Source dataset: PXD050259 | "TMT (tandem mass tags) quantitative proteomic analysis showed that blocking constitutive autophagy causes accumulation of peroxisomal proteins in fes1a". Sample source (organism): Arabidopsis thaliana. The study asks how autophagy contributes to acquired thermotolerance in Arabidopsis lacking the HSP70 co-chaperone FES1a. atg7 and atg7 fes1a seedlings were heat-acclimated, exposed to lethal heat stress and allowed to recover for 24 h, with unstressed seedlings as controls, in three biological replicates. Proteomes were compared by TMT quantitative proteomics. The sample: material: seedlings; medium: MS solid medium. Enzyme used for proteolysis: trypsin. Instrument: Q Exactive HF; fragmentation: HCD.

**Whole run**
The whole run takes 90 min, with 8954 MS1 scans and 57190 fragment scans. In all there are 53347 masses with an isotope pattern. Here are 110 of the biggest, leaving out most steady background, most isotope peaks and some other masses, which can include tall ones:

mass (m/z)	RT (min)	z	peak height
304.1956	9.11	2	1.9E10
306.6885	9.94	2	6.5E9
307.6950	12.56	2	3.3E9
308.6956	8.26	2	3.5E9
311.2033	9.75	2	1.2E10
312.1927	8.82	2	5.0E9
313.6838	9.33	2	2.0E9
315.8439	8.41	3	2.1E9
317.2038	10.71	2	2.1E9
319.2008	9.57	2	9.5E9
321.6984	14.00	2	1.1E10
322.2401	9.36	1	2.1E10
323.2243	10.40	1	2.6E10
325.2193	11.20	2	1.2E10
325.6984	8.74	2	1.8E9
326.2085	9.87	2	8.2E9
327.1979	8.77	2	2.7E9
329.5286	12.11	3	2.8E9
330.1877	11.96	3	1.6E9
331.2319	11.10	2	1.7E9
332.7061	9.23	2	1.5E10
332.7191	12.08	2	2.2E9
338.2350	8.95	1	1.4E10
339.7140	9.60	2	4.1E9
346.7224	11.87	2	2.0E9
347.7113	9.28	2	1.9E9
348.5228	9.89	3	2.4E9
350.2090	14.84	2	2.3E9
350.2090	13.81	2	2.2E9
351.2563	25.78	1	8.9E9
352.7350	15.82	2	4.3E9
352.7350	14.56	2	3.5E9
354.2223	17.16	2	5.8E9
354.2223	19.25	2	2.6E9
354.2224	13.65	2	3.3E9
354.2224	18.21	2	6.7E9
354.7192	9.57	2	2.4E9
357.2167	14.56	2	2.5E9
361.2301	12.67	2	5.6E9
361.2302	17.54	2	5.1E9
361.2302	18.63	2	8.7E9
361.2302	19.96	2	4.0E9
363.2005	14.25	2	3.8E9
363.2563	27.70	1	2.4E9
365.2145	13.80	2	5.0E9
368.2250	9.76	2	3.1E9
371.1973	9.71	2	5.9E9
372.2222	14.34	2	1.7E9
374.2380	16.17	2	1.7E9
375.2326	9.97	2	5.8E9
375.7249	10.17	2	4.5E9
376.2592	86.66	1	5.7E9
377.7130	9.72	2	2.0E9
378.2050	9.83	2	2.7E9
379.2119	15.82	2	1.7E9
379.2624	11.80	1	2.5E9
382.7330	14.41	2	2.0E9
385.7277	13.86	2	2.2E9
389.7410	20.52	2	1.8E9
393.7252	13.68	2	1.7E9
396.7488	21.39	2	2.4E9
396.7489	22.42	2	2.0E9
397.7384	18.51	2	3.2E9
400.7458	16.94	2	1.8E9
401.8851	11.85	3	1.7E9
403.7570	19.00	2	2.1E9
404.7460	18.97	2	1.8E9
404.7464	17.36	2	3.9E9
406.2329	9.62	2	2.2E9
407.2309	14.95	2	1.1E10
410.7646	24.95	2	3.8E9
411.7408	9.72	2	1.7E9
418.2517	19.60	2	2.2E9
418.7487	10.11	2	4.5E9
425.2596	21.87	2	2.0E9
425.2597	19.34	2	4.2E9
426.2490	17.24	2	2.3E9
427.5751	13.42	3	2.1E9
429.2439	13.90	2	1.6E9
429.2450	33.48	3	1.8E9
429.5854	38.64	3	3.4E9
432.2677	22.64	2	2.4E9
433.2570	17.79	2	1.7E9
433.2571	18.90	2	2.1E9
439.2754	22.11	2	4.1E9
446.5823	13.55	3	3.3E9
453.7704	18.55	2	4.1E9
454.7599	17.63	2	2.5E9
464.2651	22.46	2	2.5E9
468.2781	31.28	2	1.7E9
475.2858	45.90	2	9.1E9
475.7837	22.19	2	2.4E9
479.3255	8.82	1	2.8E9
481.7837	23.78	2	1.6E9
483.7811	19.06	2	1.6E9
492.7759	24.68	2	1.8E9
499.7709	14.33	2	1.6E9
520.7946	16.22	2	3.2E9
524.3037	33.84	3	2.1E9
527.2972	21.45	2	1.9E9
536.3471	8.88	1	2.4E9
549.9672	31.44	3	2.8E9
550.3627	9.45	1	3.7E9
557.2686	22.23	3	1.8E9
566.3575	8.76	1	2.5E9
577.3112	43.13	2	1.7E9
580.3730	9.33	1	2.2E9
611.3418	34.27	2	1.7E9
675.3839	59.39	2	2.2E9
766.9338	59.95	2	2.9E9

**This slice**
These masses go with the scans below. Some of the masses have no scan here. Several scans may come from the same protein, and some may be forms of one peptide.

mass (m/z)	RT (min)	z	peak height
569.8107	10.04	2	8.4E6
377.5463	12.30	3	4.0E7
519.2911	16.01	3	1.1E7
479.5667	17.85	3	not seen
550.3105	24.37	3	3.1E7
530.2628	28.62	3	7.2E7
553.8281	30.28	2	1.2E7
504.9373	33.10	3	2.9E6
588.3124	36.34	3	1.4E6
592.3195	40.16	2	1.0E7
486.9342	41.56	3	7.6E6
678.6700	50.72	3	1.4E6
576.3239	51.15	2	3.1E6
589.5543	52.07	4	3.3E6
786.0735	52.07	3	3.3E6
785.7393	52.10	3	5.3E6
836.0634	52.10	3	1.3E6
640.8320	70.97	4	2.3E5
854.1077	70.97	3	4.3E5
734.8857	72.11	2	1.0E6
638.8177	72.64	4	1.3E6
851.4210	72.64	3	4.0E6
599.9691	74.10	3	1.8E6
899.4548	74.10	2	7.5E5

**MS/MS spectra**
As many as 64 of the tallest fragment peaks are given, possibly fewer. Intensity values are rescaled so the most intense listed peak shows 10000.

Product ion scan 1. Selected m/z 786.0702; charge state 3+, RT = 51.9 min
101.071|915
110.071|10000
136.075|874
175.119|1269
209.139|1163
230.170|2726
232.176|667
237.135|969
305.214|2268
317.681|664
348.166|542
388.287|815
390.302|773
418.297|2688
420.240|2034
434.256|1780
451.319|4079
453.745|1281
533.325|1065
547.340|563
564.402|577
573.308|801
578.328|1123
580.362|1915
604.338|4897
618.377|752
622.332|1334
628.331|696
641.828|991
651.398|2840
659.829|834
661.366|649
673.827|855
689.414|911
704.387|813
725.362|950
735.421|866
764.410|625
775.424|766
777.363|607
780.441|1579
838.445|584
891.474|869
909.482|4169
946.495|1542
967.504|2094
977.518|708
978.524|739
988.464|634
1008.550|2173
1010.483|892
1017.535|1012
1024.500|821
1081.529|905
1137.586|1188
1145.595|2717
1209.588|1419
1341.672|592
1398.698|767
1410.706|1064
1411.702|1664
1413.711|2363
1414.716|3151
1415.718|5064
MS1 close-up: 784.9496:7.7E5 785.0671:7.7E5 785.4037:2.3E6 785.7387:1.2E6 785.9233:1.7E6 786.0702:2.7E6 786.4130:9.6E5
Likeliest peptide: (tmtpro)-IC(cam)M(ox)LGDAQHVEEAEK(tmtpro) isolated at M+2 - 0.99
From: Large ribosomal subunit protein uL1z (RPL10AA, Q8VZB9) (or a close relative)
Fragment matches:
m/z 110.071: imm. H
m/z 909.482: y5
m/z 451.319: y1
m/z 651.398: y3
m/z 1145.595: b8-64
m/z 418.297: b1
m/z 305.214: whole tag
m/z 1008.550: y6
m/z 580.362: y2
m/z 780.441: y4
m/z 946.495: b6-64
m/z 1209.588: b8
m/z 209.139: internal-HV-28
m/z 578.328: b2
m/z 1017.535: b7-64
m/z 237.135: internal-HV
m/z 725.362: b3
m/z 101.071: imm. Q
m/z 1081.529: b7
m/z 891.474: y5-18
m/z 673.827: b9^2+
m/z 573.308: y7^2+
m/z 390.302: a1
m/z 628.331: y8-18^2+
m/z 661.366: b3-64
m/z 838.445: b4

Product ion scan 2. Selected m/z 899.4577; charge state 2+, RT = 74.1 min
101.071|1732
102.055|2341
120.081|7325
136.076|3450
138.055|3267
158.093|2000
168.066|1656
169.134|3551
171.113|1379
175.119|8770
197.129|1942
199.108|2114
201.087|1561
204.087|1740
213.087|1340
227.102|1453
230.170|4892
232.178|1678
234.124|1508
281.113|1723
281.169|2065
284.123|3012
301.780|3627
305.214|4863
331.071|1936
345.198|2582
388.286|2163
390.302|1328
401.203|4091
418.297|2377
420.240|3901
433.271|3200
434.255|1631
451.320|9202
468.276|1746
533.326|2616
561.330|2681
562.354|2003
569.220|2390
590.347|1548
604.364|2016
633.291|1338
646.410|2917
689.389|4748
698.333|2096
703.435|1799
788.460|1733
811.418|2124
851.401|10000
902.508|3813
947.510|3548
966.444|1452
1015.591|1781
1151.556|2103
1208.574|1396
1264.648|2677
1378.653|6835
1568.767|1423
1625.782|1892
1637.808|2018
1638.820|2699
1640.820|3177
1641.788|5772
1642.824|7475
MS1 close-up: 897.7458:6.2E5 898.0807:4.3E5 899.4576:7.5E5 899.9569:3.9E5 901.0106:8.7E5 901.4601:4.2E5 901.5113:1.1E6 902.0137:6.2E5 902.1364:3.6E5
Likeliest peptide: (tmtpro)-DGILEDFATQGGDR - 0.90
From: Tubulin gamma-1 chain (TUBG1, P38557) (or a close relative)
Fragment matches:
m/z 851.401: y8
m/z 175.119: y1
m/z 120.081: imm. F
m/z 1378.653: y13
m/z 305.214: whole tag
m/z 420.240: b1
m/z 947.510: b6
m/z 102.055: imm. E
m/z 562.354: a3
m/z 158.093: y1-17
m/z 703.435: b4
m/z 101.071: imm. Q
m/z 590.347: b3
m/z 966.444: y9
m/z 1208.574: y11
m/z 633.291: y6

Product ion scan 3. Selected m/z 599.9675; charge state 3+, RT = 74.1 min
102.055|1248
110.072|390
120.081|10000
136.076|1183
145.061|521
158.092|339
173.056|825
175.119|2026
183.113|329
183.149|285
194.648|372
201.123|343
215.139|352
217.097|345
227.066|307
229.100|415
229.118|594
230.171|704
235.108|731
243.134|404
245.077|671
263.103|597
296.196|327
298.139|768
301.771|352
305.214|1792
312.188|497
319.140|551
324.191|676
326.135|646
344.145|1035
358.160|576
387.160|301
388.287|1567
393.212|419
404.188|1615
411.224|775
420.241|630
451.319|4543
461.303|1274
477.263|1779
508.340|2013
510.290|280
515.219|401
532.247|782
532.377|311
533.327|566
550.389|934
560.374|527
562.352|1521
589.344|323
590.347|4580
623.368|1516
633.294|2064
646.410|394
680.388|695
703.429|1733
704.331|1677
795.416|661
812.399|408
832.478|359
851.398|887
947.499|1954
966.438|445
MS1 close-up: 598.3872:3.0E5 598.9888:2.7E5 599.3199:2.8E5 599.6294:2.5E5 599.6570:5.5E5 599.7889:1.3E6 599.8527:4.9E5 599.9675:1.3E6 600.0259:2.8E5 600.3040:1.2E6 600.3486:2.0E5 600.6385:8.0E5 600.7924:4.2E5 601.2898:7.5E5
Same neutral mass as scan 2, in a different charge state and at about the same time. The peaks in common include that scan's b1, b3, b4, b6, y1, y6 and y8.
Likeliest peptide: (tmtpro)-DGILEDFATQGGDR - 0.99
From: Tubulin gamma-1 chain (TUBG1, P38557) (or a close relative)
Fragment matches:
m/z 120.081: imm. F
m/z 590.347: b3
m/z 633.294: y6
m/z 175.119: y1
m/z 947.499: b6
m/z 305.214: whole tag
m/z 477.263: b2
m/z 703.429: b4
m/z 704.331: y7
m/z 404.188: y4
m/z 562.352: a3
m/z 102.055: imm. E
m/z 851.398: y8
m/z 173.056: internal-GD
m/z 532.247: y5
m/z 235.108: internal-DF-28
m/z 245.077: internal-ED
m/z 420.241: b1
m/z 263.103: internal-DF
m/z 358.160: internal-LED
m/z 145.061: internal-GD-28
m/z 243.134: internal-LE
m/z 515.219: y5-17
m/z 832.478: b5
m/z 215.139: internal-LE-28
m/z 158.092: y1-17
m/z 227.066: internal-ED-18
m/z 387.160: y4-17

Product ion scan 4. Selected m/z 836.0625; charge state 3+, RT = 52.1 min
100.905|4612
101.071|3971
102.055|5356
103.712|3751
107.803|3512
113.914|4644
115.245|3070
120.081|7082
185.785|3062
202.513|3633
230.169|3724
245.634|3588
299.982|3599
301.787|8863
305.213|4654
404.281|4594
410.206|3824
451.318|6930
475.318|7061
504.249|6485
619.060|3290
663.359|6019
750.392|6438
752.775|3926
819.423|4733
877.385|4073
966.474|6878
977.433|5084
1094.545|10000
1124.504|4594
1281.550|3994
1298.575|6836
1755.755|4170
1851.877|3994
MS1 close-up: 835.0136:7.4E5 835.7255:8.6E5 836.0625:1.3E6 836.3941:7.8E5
Likeliest peptide: (tmtpro)-VSGDSSEQISSFTNEESQNR isolated at M+1 - 0.90
From: Protein MODIFIER OF SNC1 1 (MOS1, Q9SB63)
Fragment matches:
m/z 1094.545: b8
m/z 120.081: imm. F
m/z 966.474: b7
m/z 1298.575: y11
m/z 504.249: y4
m/z 750.392: b5
m/z 663.359: b4
m/z 102.055: imm. E
m/z 977.433: y8
m/z 819.423: b6-18
m/z 305.213: whole tag
m/z 404.281: b1
m/z 1124.504: y9
m/z 1755.755: y15
m/z 1281.550: y11-17
m/z 101.071: imm. Q

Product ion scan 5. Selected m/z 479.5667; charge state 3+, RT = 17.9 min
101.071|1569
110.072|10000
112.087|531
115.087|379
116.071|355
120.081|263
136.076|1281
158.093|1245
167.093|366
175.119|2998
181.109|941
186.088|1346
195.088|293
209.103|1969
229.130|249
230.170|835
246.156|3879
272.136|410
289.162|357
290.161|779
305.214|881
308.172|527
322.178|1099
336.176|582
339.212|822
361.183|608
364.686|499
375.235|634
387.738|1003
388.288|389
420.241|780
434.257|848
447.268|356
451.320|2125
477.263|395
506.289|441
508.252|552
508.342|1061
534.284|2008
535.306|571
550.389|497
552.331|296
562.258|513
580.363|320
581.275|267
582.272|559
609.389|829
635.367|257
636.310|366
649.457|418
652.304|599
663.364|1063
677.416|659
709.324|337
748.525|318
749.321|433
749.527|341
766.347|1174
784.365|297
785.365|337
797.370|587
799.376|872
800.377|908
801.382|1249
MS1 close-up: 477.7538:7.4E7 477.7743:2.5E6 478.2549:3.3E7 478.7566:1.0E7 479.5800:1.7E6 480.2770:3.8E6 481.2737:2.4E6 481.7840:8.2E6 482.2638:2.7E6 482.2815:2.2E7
Likeliest peptide: (tmtpro)-N(deam)GGHGFTGDRN - 0.99
From: Protein MODIFIER OF SNC1 1 (MOS1, Q9SB63)
Fragment matches:
m/z 110.072: imm. H
m/z 534.284: b3
m/z 766.347: y7
m/z 305.214: whole tag
m/z 420.241: b1
m/z 336.176: b4^2+
m/z 508.252: b8-18^2+
m/z 112.087: imm. R-17
m/z 562.258: y5
m/z 364.686: b5^2+
m/z 506.289: a3
m/z 749.321: y7-17
m/z 272.136: y2-17
m/z 477.263: b2
m/z 289.162: y2
m/z 709.324: y6
m/z 120.081: imm. F

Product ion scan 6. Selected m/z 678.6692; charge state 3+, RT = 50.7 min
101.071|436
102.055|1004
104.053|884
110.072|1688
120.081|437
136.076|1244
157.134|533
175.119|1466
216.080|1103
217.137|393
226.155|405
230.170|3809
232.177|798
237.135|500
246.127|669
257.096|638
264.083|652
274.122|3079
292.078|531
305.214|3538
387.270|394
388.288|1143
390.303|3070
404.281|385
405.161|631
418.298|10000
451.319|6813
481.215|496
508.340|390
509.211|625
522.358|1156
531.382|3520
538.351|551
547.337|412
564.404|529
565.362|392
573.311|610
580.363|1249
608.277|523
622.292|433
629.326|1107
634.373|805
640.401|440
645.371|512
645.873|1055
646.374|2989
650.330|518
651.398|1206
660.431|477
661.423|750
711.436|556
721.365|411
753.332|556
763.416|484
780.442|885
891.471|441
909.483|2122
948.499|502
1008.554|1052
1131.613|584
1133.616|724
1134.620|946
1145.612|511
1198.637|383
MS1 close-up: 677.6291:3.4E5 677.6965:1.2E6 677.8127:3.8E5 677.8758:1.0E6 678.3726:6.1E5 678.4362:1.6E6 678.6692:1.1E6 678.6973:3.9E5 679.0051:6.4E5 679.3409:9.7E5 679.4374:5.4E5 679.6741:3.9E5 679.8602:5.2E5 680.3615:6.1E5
Likeliest peptide: IC(cam)MLGDAQHVEEAEK(tmtpro) - 0.99
From: Large ribosomal subunit protein uL1z (RPL10AA, Q8VZB9) (or a close relative)
Fragment matches:
m/z 451.319: y1
m/z 305.214: whole tag
m/z 274.122: b2
m/z 909.483: y5
m/z 110.072: imm. H
m/z 580.363: y2
m/z 651.398: y3
m/z 1008.554: y6
m/z 102.055: imm. E
m/z 780.442: y4
m/z 104.053: imm. M
m/z 634.373: y3-17
m/z 246.127: a2
m/z 405.161: b3
m/z 573.311: y7^2+
m/z 1145.612: y7
m/z 763.416: y4-17
m/z 891.471: y5-18
m/z 101.071: imm. Q
m/z 721.365: y10-18^2+

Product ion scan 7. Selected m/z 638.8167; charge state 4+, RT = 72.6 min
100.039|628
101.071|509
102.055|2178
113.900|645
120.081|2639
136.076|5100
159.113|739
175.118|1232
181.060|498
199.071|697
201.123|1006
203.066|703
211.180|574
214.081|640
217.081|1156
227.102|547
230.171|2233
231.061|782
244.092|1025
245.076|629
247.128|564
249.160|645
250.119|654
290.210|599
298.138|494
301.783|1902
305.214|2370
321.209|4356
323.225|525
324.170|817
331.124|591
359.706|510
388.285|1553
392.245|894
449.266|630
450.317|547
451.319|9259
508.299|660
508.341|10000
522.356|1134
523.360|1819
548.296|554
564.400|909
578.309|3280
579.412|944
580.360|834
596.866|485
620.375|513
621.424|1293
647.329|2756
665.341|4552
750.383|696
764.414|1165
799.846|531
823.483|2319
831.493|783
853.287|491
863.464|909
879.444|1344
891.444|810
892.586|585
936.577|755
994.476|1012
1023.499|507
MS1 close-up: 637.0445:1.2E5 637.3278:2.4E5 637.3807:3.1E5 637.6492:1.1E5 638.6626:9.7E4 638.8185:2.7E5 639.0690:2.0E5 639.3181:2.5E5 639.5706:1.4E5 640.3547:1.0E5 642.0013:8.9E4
Likeliest peptide: (tmtpro)-SGESVDDESENYLSDLGK(tmtpro) - 0.99
From: Protein PLASTID MOVEMENT IMPAIRED 1 (PMI1, Q9C8E6)
Fragment matches:
m/z 508.341: y2
m/z 451.319: y1
m/z 136.076: imm. Y
m/z 665.341: b4
m/z 578.309: b3
m/z 647.329: b4-18
m/z 305.214: whole tag
m/z 823.483: y5
m/z 102.055: imm. E
m/z 879.444: b6
m/z 621.424: y3
m/z 764.414: b5
m/z 217.081: internal-ES
m/z 244.092: internal-EN
m/z 201.123: internal-LS
m/z 392.245: b1
m/z 231.061: internal-DD
m/z 936.577: y6
m/z 203.066: internal-SD
m/z 199.071: internal-ES-18
m/z 449.266: b2
m/z 245.076: internal-DE
m/z 331.124: internal-SEN

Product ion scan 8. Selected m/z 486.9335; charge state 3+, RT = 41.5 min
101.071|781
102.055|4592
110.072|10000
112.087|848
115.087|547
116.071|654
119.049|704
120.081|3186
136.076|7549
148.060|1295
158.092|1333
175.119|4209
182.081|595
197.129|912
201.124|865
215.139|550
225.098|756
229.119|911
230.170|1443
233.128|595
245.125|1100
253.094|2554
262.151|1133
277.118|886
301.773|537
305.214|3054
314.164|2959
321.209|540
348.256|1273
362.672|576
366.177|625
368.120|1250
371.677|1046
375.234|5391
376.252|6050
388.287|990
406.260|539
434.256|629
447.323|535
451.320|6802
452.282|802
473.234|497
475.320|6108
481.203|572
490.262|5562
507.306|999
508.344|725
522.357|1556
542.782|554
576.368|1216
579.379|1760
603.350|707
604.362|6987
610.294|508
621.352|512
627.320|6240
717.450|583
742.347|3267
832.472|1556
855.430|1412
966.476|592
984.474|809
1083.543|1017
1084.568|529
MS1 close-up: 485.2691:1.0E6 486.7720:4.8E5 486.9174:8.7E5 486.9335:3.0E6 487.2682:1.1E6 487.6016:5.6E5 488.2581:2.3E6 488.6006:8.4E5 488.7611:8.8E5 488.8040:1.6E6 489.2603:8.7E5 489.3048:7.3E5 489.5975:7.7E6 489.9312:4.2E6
Likeliest peptide: (tmtpro)-AVEIDHDLSR - 0.99
From: SNAP25 homologous protein SNAP33 (SNAP33, Q9S7P9)
Fragment matches:
m/z 110.072: imm. H
m/z 604.362: b3
m/z 627.320: y5
m/z 475.320: b2
m/z 376.252: b1
m/z 490.262: y4
m/z 375.234: y3
m/z 102.055: imm. E
m/z 175.119: y1
m/z 742.347: y6
m/z 305.214: whole tag
m/z 314.164: y5^2+
m/z 253.094: internal-DH
m/z 832.472: b5
m/z 855.430: y7
m/z 158.092: y1-17
m/z 348.256: a1
m/z 368.120: internal-DHD
m/z 576.368: a3
m/z 262.151: y2
m/z 245.125: y2-17
m/z 371.677: y6^2+
m/z 1083.543: y9
m/z 229.119: internal-VE
m/z 201.124: internal-LS
m/z 112.087: imm. R-17
m/z 984.474: y8
m/z 225.098: internal-DH-28
m/z 366.177: internal-IDH
m/z 717.450: b4
m/z 362.672: y6-18^2+
m/z 481.203: internal-IDHD
m/z 542.782: b7^2+
m/z 447.323: a2
m/z 1084.568: b7
m/z 610.294: y5-17
m/z 473.234: y4-17

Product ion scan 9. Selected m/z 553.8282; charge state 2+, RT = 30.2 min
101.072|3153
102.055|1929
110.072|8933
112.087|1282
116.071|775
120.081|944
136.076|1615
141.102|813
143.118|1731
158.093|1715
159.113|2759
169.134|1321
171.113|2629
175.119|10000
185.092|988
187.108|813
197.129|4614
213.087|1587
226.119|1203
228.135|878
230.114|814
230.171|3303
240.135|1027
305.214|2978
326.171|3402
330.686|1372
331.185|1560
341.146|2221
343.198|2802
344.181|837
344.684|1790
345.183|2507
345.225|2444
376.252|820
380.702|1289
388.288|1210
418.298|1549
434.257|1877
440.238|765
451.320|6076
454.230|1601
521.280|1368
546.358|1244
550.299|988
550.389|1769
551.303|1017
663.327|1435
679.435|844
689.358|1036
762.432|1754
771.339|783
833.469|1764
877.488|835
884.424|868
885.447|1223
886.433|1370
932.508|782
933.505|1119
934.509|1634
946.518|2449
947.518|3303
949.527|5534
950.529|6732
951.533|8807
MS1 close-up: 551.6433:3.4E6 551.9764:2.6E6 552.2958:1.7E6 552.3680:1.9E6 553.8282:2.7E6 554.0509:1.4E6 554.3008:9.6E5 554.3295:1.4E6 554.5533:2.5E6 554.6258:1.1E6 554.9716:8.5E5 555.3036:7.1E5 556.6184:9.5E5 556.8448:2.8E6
Likeliest peptide: (tmtpro)-LQSEAVR - 0.90
From: Large ribosomal subunit protein uL1z (RPL10AA, Q8VZB9) (or a close relative)
Fragment matches:
m/z 175.119: y1
m/z 101.072: imm. Q
m/z 305.214: whole tag
m/z 345.183: y6^2+
m/z 345.225: y3
m/z 102.055: imm. E
m/z 833.469: b5
m/z 762.432: b4
m/z 158.093: y1-17
m/z 418.298: b1
m/z 112.087: imm. R-17
m/z 546.358: b2
m/z 689.358: y6
Likely co-fragmented peptide: (tmtpro)-EDNIISEDHQR, 3+, precursor 553.95. Ions: y3 440.238, b3 663.327, y6 771.339, y7 884.424

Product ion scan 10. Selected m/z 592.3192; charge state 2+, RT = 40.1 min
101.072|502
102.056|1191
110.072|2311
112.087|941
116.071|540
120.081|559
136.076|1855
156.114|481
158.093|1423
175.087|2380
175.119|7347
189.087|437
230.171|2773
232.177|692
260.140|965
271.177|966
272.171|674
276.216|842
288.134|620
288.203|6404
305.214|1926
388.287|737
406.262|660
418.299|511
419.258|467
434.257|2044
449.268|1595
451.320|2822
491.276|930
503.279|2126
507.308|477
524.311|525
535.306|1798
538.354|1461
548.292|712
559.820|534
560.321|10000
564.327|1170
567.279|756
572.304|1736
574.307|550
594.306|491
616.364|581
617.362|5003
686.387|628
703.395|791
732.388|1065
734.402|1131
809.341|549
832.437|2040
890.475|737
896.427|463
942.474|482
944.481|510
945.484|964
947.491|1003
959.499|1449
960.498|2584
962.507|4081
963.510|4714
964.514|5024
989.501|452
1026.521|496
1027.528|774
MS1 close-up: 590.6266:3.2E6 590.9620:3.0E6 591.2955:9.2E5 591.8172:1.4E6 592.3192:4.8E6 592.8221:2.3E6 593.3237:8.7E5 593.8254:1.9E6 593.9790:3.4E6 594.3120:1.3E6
Likeliest peptide: (tmtpro)-M(ox)DISELR - 0.95
From: Protein PLASTID MOVEMENT IMPAIRED 1 (PMI1, Q9C8E6)
Fragment matches:
m/z 560.321: prec-64^2+
m/z 175.119: y1
m/z 288.203: y2
m/z 617.362: y5
m/z 503.279: b2-64
m/z 832.437: b5-64
m/z 305.214: whole tag
m/z 158.093: y1-17
m/z 102.056: imm. E
m/z 732.388: y6
m/z 271.177: y2-17
m/z 112.087: imm. R-17
m/z 703.395: b4-64
m/z 567.279: b2
m/z 616.364: b3-64
m/z 896.427: b5

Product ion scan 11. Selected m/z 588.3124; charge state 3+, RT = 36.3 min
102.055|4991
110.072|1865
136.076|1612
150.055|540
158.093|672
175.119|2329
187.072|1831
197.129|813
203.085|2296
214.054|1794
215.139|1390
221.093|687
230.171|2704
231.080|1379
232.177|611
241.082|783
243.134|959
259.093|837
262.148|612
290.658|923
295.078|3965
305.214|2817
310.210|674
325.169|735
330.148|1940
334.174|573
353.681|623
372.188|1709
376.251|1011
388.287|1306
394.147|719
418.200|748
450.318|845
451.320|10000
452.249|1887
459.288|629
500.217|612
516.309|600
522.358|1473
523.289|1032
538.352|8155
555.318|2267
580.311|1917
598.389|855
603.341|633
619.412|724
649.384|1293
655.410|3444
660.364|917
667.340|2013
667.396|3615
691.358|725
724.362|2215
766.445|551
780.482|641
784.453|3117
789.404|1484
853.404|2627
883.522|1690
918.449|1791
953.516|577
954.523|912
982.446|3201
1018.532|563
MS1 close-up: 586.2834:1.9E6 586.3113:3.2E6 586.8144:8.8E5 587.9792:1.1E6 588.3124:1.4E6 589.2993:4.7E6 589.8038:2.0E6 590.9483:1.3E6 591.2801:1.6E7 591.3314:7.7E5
Likeliest peptide: (tmtpro)-M(ox)AGSGEELESK(tmtpro) isolated at M+1 - 0.99
From: Protein PLASTID MOVEMENT IMPAIRED 1 (PMI1, Q9C8E6)
Fragment matches:
m/z 451.320: y1
m/z 538.352: y2
m/z 102.055: imm. E
m/z 667.396: y3
m/z 982.446: b7
m/z 305.214: whole tag
m/z 853.404: b6
m/z 724.362: b5
m/z 667.340: b4
m/z 580.311: b3
m/z 452.249: b1
m/z 918.449: b7-64
m/z 789.404: b6-64
m/z 649.384: y3-18
m/z 523.289: b2
m/z 660.364: b5-64
m/z 780.482: y4
m/z 603.341: b4-64
m/z 459.288: b2-64
m/z 516.309: b3-64

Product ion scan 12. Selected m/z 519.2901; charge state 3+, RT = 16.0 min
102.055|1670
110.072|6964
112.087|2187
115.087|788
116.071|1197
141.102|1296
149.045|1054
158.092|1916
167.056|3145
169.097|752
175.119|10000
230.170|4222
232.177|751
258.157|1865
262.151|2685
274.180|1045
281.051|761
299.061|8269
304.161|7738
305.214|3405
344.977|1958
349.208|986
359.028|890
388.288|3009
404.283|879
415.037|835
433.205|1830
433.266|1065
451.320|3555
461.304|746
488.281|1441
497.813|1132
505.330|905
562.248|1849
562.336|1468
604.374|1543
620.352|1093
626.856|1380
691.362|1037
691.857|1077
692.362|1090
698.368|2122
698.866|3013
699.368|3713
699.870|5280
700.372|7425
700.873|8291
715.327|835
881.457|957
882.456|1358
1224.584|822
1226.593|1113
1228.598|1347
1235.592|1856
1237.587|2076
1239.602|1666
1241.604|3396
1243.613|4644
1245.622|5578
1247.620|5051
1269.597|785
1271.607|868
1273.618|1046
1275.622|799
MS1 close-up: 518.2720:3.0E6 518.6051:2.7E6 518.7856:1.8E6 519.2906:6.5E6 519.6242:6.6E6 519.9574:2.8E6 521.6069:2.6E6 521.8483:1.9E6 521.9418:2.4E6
Likeliest peptide: (tmtpro)-QK(tmtpro)EEEER - 0.99
From: Protein MODIFIER OF SNC1 1 (MOS1, Q9SB63) (or a close relative)
Fragment matches:
m/z 175.119: y1
m/z 304.161: y2
m/z 305.214: whole tag
m/z 112.087: imm. R-17
m/z 158.092: y1-17
m/z 562.248: y4
m/z 433.205: y3
m/z 102.055: imm. E
m/z 562.336: b4^2+
m/z 626.856: b5^2+
m/z 497.813: b3^2+

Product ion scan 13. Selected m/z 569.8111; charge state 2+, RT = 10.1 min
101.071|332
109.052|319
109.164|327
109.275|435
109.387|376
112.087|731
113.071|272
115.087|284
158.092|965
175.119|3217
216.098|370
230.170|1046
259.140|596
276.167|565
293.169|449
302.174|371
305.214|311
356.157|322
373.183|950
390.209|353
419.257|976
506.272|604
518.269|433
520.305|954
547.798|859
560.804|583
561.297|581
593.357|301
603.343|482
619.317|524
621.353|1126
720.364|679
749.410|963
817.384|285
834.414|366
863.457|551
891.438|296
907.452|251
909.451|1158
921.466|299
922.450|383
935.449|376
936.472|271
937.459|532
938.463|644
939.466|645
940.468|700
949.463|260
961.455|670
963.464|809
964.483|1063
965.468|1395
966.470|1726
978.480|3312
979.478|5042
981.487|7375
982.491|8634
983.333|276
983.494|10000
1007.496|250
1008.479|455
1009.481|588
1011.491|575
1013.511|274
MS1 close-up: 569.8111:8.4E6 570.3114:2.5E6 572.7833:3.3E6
Likeliest peptide: (tmtpro)-NTTQNTR - 0.99
From: Protein MODIFIER OF SNC1 1 (MOS1, Q9SB63)
Fragment matches:
m/z 175.119: y1
m/z 621.353: b3
m/z 419.257: b1
m/z 158.092: y1-17
m/z 749.410: b4
m/z 520.305: b2
m/z 373.183: y3-17
m/z 112.087: imm. R-17
m/z 720.364: y6
m/z 259.140: y2-17
m/z 560.804: prec-18^2+
m/z 561.297: prec-17^2+
m/z 276.167: y2
m/z 863.457: b5
m/z 619.317: y5
m/z 603.343: b3-18
m/z 518.269: y4
m/z 390.209: y3
m/z 101.071: imm. Q
m/z 305.214: whole tag
m/z 593.357: a3

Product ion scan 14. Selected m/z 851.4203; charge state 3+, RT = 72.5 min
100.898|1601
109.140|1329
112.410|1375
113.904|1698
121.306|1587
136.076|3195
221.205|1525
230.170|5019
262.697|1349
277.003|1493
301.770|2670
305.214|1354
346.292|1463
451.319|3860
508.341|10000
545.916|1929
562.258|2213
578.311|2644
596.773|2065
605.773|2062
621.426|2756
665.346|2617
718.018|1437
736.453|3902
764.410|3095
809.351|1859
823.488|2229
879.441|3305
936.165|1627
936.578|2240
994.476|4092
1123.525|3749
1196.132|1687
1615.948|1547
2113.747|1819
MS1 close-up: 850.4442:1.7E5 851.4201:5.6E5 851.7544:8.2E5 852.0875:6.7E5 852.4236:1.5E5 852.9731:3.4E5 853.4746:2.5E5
The same neutral mass as scan 7, at another charge and at about the same time. The peaks in common include that scan's b4, b5, b6, y1, y2, y3, y5 and y6.
Likeliest peptide: (tmtpro)-SGESVDDESENYLSDLGK(tmtpro) - 0.99
From: Protein PLASTID MOVEMENT IMPAIRED 1 (PMI1, Q9C8E6)
Fragment matches:
m/z 508.341: y2
m/z 994.476: b7
m/z 736.453: y4
m/z 451.319: y1
m/z 1123.525: b8
m/z 879.441: b6
m/z 136.076: imm. Y
m/z 764.410: b5
m/z 621.426: y3
m/z 578.311: b3
m/z 665.346: b4
m/z 936.578: y6
m/z 823.488: y5
m/z 305.214: whole tag

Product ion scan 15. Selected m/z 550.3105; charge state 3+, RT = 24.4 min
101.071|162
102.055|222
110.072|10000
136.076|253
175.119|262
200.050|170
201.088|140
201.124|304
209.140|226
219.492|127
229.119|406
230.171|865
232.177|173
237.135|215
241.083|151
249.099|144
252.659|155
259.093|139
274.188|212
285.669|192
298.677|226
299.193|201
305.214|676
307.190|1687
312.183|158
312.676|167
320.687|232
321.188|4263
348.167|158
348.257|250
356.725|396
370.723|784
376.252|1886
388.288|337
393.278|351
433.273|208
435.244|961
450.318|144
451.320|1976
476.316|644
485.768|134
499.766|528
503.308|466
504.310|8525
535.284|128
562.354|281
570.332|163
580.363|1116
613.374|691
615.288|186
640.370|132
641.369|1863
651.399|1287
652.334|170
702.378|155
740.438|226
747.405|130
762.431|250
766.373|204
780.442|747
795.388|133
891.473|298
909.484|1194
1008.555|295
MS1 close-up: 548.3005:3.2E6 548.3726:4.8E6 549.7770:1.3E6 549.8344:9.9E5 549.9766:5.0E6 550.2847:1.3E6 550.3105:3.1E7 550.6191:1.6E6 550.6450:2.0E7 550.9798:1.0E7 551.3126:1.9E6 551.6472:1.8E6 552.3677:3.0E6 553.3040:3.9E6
Compared with scan 6, the neutral mass is about 385.08 Da lighter. Recurring here: scan 6's y1, y2, y3, y4, y5 and y6.
Likeliest peptide: (tmtpro)-AQHVEEAEK(tmtpro) - 0.99
From: Large ribosomal subunit protein uL1z (RPL10AA, Q8VZB9) (or a close relative)
Fragment matches:
m/z 110.072: imm. H
m/z 504.310: b2
m/z 321.188: b3^2+
m/z 451.320: y1
m/z 376.252: b1
m/z 641.369: b3
m/z 651.399: y3
m/z 909.484: y5
m/z 580.363: y2
m/z 435.244: b5^2+
m/z 370.723: b4^2+
m/z 780.442: y4
m/z 613.374: a3
m/z 305.214: whole tag
m/z 476.316: a2
m/z 499.766: b6^2+
m/z 229.119: internal-VE
m/z 201.124: internal-VE-28
m/z 891.473: y5-18
m/z 1008.555: y6
m/z 562.354: y2-18
m/z 348.257: a1
m/z 762.431: y4-18
m/z 209.140: internal-HV-28
m/z 740.438: b4
m/z 102.055: imm. E
m/z 237.135: internal-HV
m/z 312.676: b3-17^2+
m/z 101.071: imm. Q
m/z 312.183: b3-18^2+
m/z 241.083: internal-EE-18
m/z 201.088: internal-EA
m/z 259.093: internal-EE
m/z 535.284: b7^2+

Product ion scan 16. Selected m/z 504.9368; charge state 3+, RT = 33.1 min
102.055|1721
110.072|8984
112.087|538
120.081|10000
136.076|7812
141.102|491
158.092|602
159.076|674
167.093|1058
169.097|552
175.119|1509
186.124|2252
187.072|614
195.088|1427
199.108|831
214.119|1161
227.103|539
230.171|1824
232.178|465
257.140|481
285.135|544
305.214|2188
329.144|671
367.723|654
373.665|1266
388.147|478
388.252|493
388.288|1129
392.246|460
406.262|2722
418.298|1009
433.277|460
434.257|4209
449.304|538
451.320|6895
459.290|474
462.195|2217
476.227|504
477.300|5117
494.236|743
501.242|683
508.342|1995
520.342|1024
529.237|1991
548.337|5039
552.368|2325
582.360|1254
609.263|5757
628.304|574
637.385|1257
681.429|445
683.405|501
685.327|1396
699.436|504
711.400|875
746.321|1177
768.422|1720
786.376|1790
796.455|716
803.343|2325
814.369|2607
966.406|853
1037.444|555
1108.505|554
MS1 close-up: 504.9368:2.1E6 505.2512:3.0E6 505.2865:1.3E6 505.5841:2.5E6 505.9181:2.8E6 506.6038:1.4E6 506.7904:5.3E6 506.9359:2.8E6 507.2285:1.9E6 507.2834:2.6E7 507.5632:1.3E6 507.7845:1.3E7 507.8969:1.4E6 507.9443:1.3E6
Likeliest peptide: unidentified

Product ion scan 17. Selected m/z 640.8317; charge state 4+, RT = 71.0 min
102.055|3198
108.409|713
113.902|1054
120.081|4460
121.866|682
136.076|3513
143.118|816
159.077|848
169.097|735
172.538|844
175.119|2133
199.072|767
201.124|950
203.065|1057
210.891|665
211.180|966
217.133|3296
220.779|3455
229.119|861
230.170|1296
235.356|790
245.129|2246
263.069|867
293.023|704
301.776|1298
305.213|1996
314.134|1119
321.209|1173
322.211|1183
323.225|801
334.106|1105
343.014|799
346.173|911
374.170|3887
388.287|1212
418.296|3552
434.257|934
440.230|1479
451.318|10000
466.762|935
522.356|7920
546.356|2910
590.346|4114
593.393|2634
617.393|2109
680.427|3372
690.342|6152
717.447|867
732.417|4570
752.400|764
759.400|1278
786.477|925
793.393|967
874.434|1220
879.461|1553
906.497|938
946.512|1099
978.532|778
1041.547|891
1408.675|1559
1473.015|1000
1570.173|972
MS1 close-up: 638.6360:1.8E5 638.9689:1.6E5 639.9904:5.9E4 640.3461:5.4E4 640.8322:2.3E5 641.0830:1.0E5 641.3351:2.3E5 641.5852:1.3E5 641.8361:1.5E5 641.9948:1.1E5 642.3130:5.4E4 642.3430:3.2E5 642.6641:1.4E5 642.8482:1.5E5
Likeliest peptide: (tmtpro)-IQADM(ox)VDDEAPFEVSAAK(tmtpro) - 0.99
From: Protein PLASTID MOVEMENT IMPAIRED 1 (PMI1, Q9C8E6)
Fragment matches:
m/z 451.318: y1
m/z 522.356: y2
m/z 732.417: b4
m/z 120.081: imm. F
m/z 374.170: internal-PFE
m/z 418.296: b1
m/z 680.427: y4
m/z 102.055: imm. E
m/z 546.356: b2
m/z 593.393: y3
m/z 617.393: b3
m/z 305.213: whole tag
m/z 1408.675: b10
m/z 879.461: b5
m/z 334.106: internal-ADM(ox)
m/z 978.532: b6

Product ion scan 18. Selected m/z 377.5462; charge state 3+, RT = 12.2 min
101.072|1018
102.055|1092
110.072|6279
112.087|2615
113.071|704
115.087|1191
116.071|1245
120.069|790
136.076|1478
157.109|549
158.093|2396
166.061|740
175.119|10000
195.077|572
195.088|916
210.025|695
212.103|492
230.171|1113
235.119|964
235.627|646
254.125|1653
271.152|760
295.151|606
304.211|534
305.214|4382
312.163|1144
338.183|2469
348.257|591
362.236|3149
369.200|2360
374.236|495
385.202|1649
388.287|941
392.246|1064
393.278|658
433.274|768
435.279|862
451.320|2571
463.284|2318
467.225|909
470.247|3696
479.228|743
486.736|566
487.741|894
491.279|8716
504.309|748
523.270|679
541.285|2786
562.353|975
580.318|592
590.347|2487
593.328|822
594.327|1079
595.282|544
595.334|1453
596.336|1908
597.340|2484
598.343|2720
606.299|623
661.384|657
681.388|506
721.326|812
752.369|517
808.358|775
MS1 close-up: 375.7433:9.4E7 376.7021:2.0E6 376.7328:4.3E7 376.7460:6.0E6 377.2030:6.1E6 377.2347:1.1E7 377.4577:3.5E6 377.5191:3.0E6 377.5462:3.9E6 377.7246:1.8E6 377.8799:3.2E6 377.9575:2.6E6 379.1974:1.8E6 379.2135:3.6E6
Likeliest peptide: (tmtpro)-GEVATGHR - 0.99
From: Phosphatidate phosphatase PAH1 (PAH1, Q9SF47)
Fragment matches:
m/z 175.119: y1
m/z 491.279: b2
m/z 110.072: imm. H
m/z 305.214: whole tag
m/z 470.247: y4
m/z 362.236: b1
m/z 541.285: y5
m/z 112.087: imm. R-17
m/z 590.347: b3
m/z 158.093: y1-17
m/z 369.200: y3
m/z 463.284: a2
m/z 385.202: y7^2+
m/z 312.163: y6-17^2+
m/z 102.055: imm. E
m/z 562.353: a3
m/z 195.088: internal-GH
m/z 523.270: y5-18
m/z 661.384: b4
m/z 235.627: y4^2+
m/z 295.151: y2-17
m/z 157.109: y1-18
m/z 752.369: y7-17

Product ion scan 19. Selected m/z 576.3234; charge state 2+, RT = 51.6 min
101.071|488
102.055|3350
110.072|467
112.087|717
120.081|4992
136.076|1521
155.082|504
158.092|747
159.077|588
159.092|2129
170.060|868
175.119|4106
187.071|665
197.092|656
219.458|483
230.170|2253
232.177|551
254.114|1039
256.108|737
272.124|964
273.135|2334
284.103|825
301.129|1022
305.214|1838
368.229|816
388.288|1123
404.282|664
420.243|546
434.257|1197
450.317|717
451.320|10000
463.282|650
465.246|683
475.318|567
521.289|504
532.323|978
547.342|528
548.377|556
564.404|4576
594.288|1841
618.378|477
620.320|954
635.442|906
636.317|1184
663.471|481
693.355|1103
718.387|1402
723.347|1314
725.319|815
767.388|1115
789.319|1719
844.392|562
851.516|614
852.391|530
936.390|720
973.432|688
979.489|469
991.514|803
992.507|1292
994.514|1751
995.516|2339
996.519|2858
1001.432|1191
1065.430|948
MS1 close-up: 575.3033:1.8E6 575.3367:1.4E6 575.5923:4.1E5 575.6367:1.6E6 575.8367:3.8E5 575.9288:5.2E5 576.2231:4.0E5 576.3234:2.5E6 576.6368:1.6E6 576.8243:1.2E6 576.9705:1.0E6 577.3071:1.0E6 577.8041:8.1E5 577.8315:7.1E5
Likeliest peptide: none found

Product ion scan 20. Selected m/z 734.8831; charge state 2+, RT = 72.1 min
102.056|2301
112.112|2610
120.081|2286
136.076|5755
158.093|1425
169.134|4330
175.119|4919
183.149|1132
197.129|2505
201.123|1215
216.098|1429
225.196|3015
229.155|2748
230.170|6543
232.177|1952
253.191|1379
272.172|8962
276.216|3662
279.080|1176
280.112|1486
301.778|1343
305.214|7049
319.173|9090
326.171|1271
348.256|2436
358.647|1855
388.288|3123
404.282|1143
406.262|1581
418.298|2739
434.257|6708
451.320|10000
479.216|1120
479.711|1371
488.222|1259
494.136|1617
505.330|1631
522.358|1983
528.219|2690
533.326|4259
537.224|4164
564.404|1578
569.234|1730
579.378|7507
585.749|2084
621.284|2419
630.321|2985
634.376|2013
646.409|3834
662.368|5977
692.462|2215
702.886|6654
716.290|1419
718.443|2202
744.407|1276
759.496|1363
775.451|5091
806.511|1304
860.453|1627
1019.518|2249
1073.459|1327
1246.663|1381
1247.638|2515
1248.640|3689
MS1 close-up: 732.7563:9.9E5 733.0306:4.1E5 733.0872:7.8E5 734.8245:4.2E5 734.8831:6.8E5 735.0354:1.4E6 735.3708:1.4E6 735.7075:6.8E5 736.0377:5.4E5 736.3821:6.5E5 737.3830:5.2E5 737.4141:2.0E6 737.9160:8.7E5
Likeliest peptide: (tmtpro)-LLEDIM(ox)DGSR - 0.90
From: DEAD-box ATP-dependent RNA helicase 20 (RH20, Q9C718)
Fragment matches:
m/z 319.173: y3
m/z 305.214: whole tag
m/z 702.886: prec-64^2+
m/z 775.451: b4
m/z 175.119: y1
m/z 630.321: y6-64
m/z 418.298: b1
m/z 102.056: imm. E
m/z 158.093: y1-17

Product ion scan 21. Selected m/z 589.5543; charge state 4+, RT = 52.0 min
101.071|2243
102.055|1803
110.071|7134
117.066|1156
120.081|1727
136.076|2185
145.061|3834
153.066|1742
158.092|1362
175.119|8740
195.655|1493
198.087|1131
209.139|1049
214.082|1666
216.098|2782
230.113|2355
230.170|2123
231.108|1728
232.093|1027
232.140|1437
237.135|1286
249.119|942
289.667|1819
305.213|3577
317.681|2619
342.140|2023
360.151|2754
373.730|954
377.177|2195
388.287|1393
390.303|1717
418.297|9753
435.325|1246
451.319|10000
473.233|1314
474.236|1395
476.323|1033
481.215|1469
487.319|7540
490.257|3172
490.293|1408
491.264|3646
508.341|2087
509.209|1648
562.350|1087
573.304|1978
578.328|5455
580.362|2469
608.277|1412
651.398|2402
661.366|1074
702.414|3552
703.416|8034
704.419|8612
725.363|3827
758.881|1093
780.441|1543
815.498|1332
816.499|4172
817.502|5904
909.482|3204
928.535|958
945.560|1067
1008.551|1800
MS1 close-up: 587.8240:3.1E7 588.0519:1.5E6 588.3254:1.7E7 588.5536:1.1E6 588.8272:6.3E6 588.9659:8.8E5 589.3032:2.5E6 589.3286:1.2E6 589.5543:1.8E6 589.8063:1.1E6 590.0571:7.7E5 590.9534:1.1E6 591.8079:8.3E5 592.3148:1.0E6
Likeliest peptide: (tmtpro)-IC(cam)M(ox)LGDAQHVEEAEK(tmtpro) isolated at M+1 - 0.99
From: Large ribosomal subunit protein uL1z (RPL10AA, Q8VZB9) (or a close relative)
Fragment matches:
m/z 451.319: y1
m/z 418.297: b1
m/z 110.071: imm. H
m/z 578.328: b2
m/z 725.363: b3
m/z 305.213: whole tag
m/z 909.482: y5
m/z 580.362: y2
m/z 651.398: y3
m/z 101.071: imm. Q
m/z 573.304: y7^2+
m/z 102.055: imm. E
m/z 1008.551: y6
m/z 390.303: a1
m/z 780.441: y4
m/z 758.881: y11^2+
m/z 562.350: y2-18
m/z 661.366: b3-64

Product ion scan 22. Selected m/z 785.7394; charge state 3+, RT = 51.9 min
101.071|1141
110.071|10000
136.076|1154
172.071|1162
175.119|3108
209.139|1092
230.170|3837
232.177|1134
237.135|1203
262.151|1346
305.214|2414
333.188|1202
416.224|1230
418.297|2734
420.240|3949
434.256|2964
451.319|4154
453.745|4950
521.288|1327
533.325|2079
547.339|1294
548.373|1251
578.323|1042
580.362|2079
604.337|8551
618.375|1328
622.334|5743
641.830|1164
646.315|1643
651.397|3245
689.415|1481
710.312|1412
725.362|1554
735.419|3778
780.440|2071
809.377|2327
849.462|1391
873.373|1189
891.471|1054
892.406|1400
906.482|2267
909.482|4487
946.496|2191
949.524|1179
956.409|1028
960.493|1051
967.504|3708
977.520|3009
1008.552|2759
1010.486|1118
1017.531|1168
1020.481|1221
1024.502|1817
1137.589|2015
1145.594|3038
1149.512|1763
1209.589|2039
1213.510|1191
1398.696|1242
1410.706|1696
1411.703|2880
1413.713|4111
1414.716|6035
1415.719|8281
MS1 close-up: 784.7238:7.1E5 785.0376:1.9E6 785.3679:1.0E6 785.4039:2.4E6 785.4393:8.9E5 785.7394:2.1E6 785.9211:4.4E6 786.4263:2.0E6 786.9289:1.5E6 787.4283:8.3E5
Likeliest peptide: (tmtpro)-IC(cam)M(ox)LGDAQHVEEAEK(tmtpro) isolated at M+1 - 0.99
From: Large ribosomal subunit protein uL1z (RPL10AA, Q8VZB9) (or a close relative)
Fragment matches:
m/z 110.071: imm. H
m/z 909.482: y5
m/z 451.319: y1
m/z 651.397: y3
m/z 1145.594: b8-64
m/z 1008.552: y6
m/z 418.297: b1
m/z 305.214: whole tag
m/z 946.496: b6-64
m/z 580.362: y2
m/z 780.440: y4
m/z 1209.589: b8
m/z 725.362: b3
m/z 1017.531: b7-64
m/z 101.071: imm. Q
m/z 1010.486: b6
m/z 891.471: y5-18
m/z 578.323: b2

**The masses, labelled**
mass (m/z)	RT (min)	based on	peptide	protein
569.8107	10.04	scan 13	(tmtpro)-NTTQNTR	MOS1
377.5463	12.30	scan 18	(tmtpro)-GEVATGHR	PAH1
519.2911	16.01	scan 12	(tmtpro)-QK(tmtpro)EEEER	MOS1 (or a close relative)
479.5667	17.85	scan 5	(tmtpro)-N(deam)GGHGFTGDRN	MOS1
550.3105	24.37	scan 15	(tmtpro)-AQHVEEAEK(tmtpro)	RPL10AA (or a close relative)
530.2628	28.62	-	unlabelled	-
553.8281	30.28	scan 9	(tmtpro)-LQSEAVR	RPL10AA (or a close relative)
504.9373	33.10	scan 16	unlabelled	-
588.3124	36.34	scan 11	(tmtpro)-M(ox)AGSGEELESK(tmtpro) isolated at M+1	PMI1
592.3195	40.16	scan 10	(tmtpro)-M(ox)DISELR	PMI1
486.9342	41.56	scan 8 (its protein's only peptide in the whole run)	(tmtpro)-AVEIDHDLSR	SNAP33 (rests on one peptide)
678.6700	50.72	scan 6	IC(cam)MLGDAQHVEEAEK(tmtpro)	RPL10AA (or a close relative)
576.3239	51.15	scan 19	unlabelled	-
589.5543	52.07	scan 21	(tmtpro)-IC(cam)M(ox)LGDAQHVEEAEK(tmtpro) isolated at M+1	RPL10AA (or a close relative)
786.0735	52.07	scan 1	(tmtpro)-IC(cam)M(ox)LGDAQHVEEAEK(tmtpro) isolated at M+2	RPL10AA (or a close relative)
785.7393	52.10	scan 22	(tmtpro)-IC(cam)M(ox)LGDAQHVEEAEK(tmtpro) isolated at M+1	RPL10AA (or a close relative)
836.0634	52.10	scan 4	(tmtpro)-VSGDSSEQISSFTNEESQNR isolated at M+1	MOS1
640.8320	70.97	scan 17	(tmtpro)-IQADM(ox)VDDEAPFEVSAAK(tmtpro)	PMI1
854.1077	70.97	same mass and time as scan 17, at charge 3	(tmtpro)-IQADM(ox)VDDEAPFEVSAAK(tmtpro)	PMI1
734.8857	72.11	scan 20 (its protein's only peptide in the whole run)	(tmtpro)-LLEDIM(ox)DGSR	RH20 (rests on one peptide)
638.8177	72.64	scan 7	(tmtpro)-SGESVDDESENYLSDLGK(tmtpro)	PMI1
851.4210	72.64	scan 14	(tmtpro)-SGESVDDESENYLSDLGK(tmtpro)	PMI1
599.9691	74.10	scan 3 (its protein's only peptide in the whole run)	(tmtpro)-DGILEDFATQGGDR	TUBG1 (or a close relative) (rests on one peptide)
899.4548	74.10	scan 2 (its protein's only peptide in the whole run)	(tmtpro)-DGILEDFATQGGDR	TUBG1 (or a close relative) (rests on one peptide)

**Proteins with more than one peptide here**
- Scans 1, 6, 9, 15, 21 and 22: 3 peptides of Large ribosomal subunit protein uL1z (RPL10AA, Q8VZB9). These scans cover residues 4-10 and 64-78 of its 216 residues. Each could also come from a close relative.
- Scans 4, 5, 12 and 13: 4 peptides of Protein MODIFIER OF SNC1 1 (MOS1, Q9SB63). These scans cover residues 686-692, 757-763, 912-931 and 1402-1412 of its 1412 residues. 1 of the peptides could also come from a close relative.
- Scans 7, 10, 11, 14 and 17: 4 peptides of Protein PLASTID MOVEMENT IMPAIRED 1 (PMI1, Q9C8E6). These scans cover residues 497-521, 579-589 and 687-704 of its 843 residues.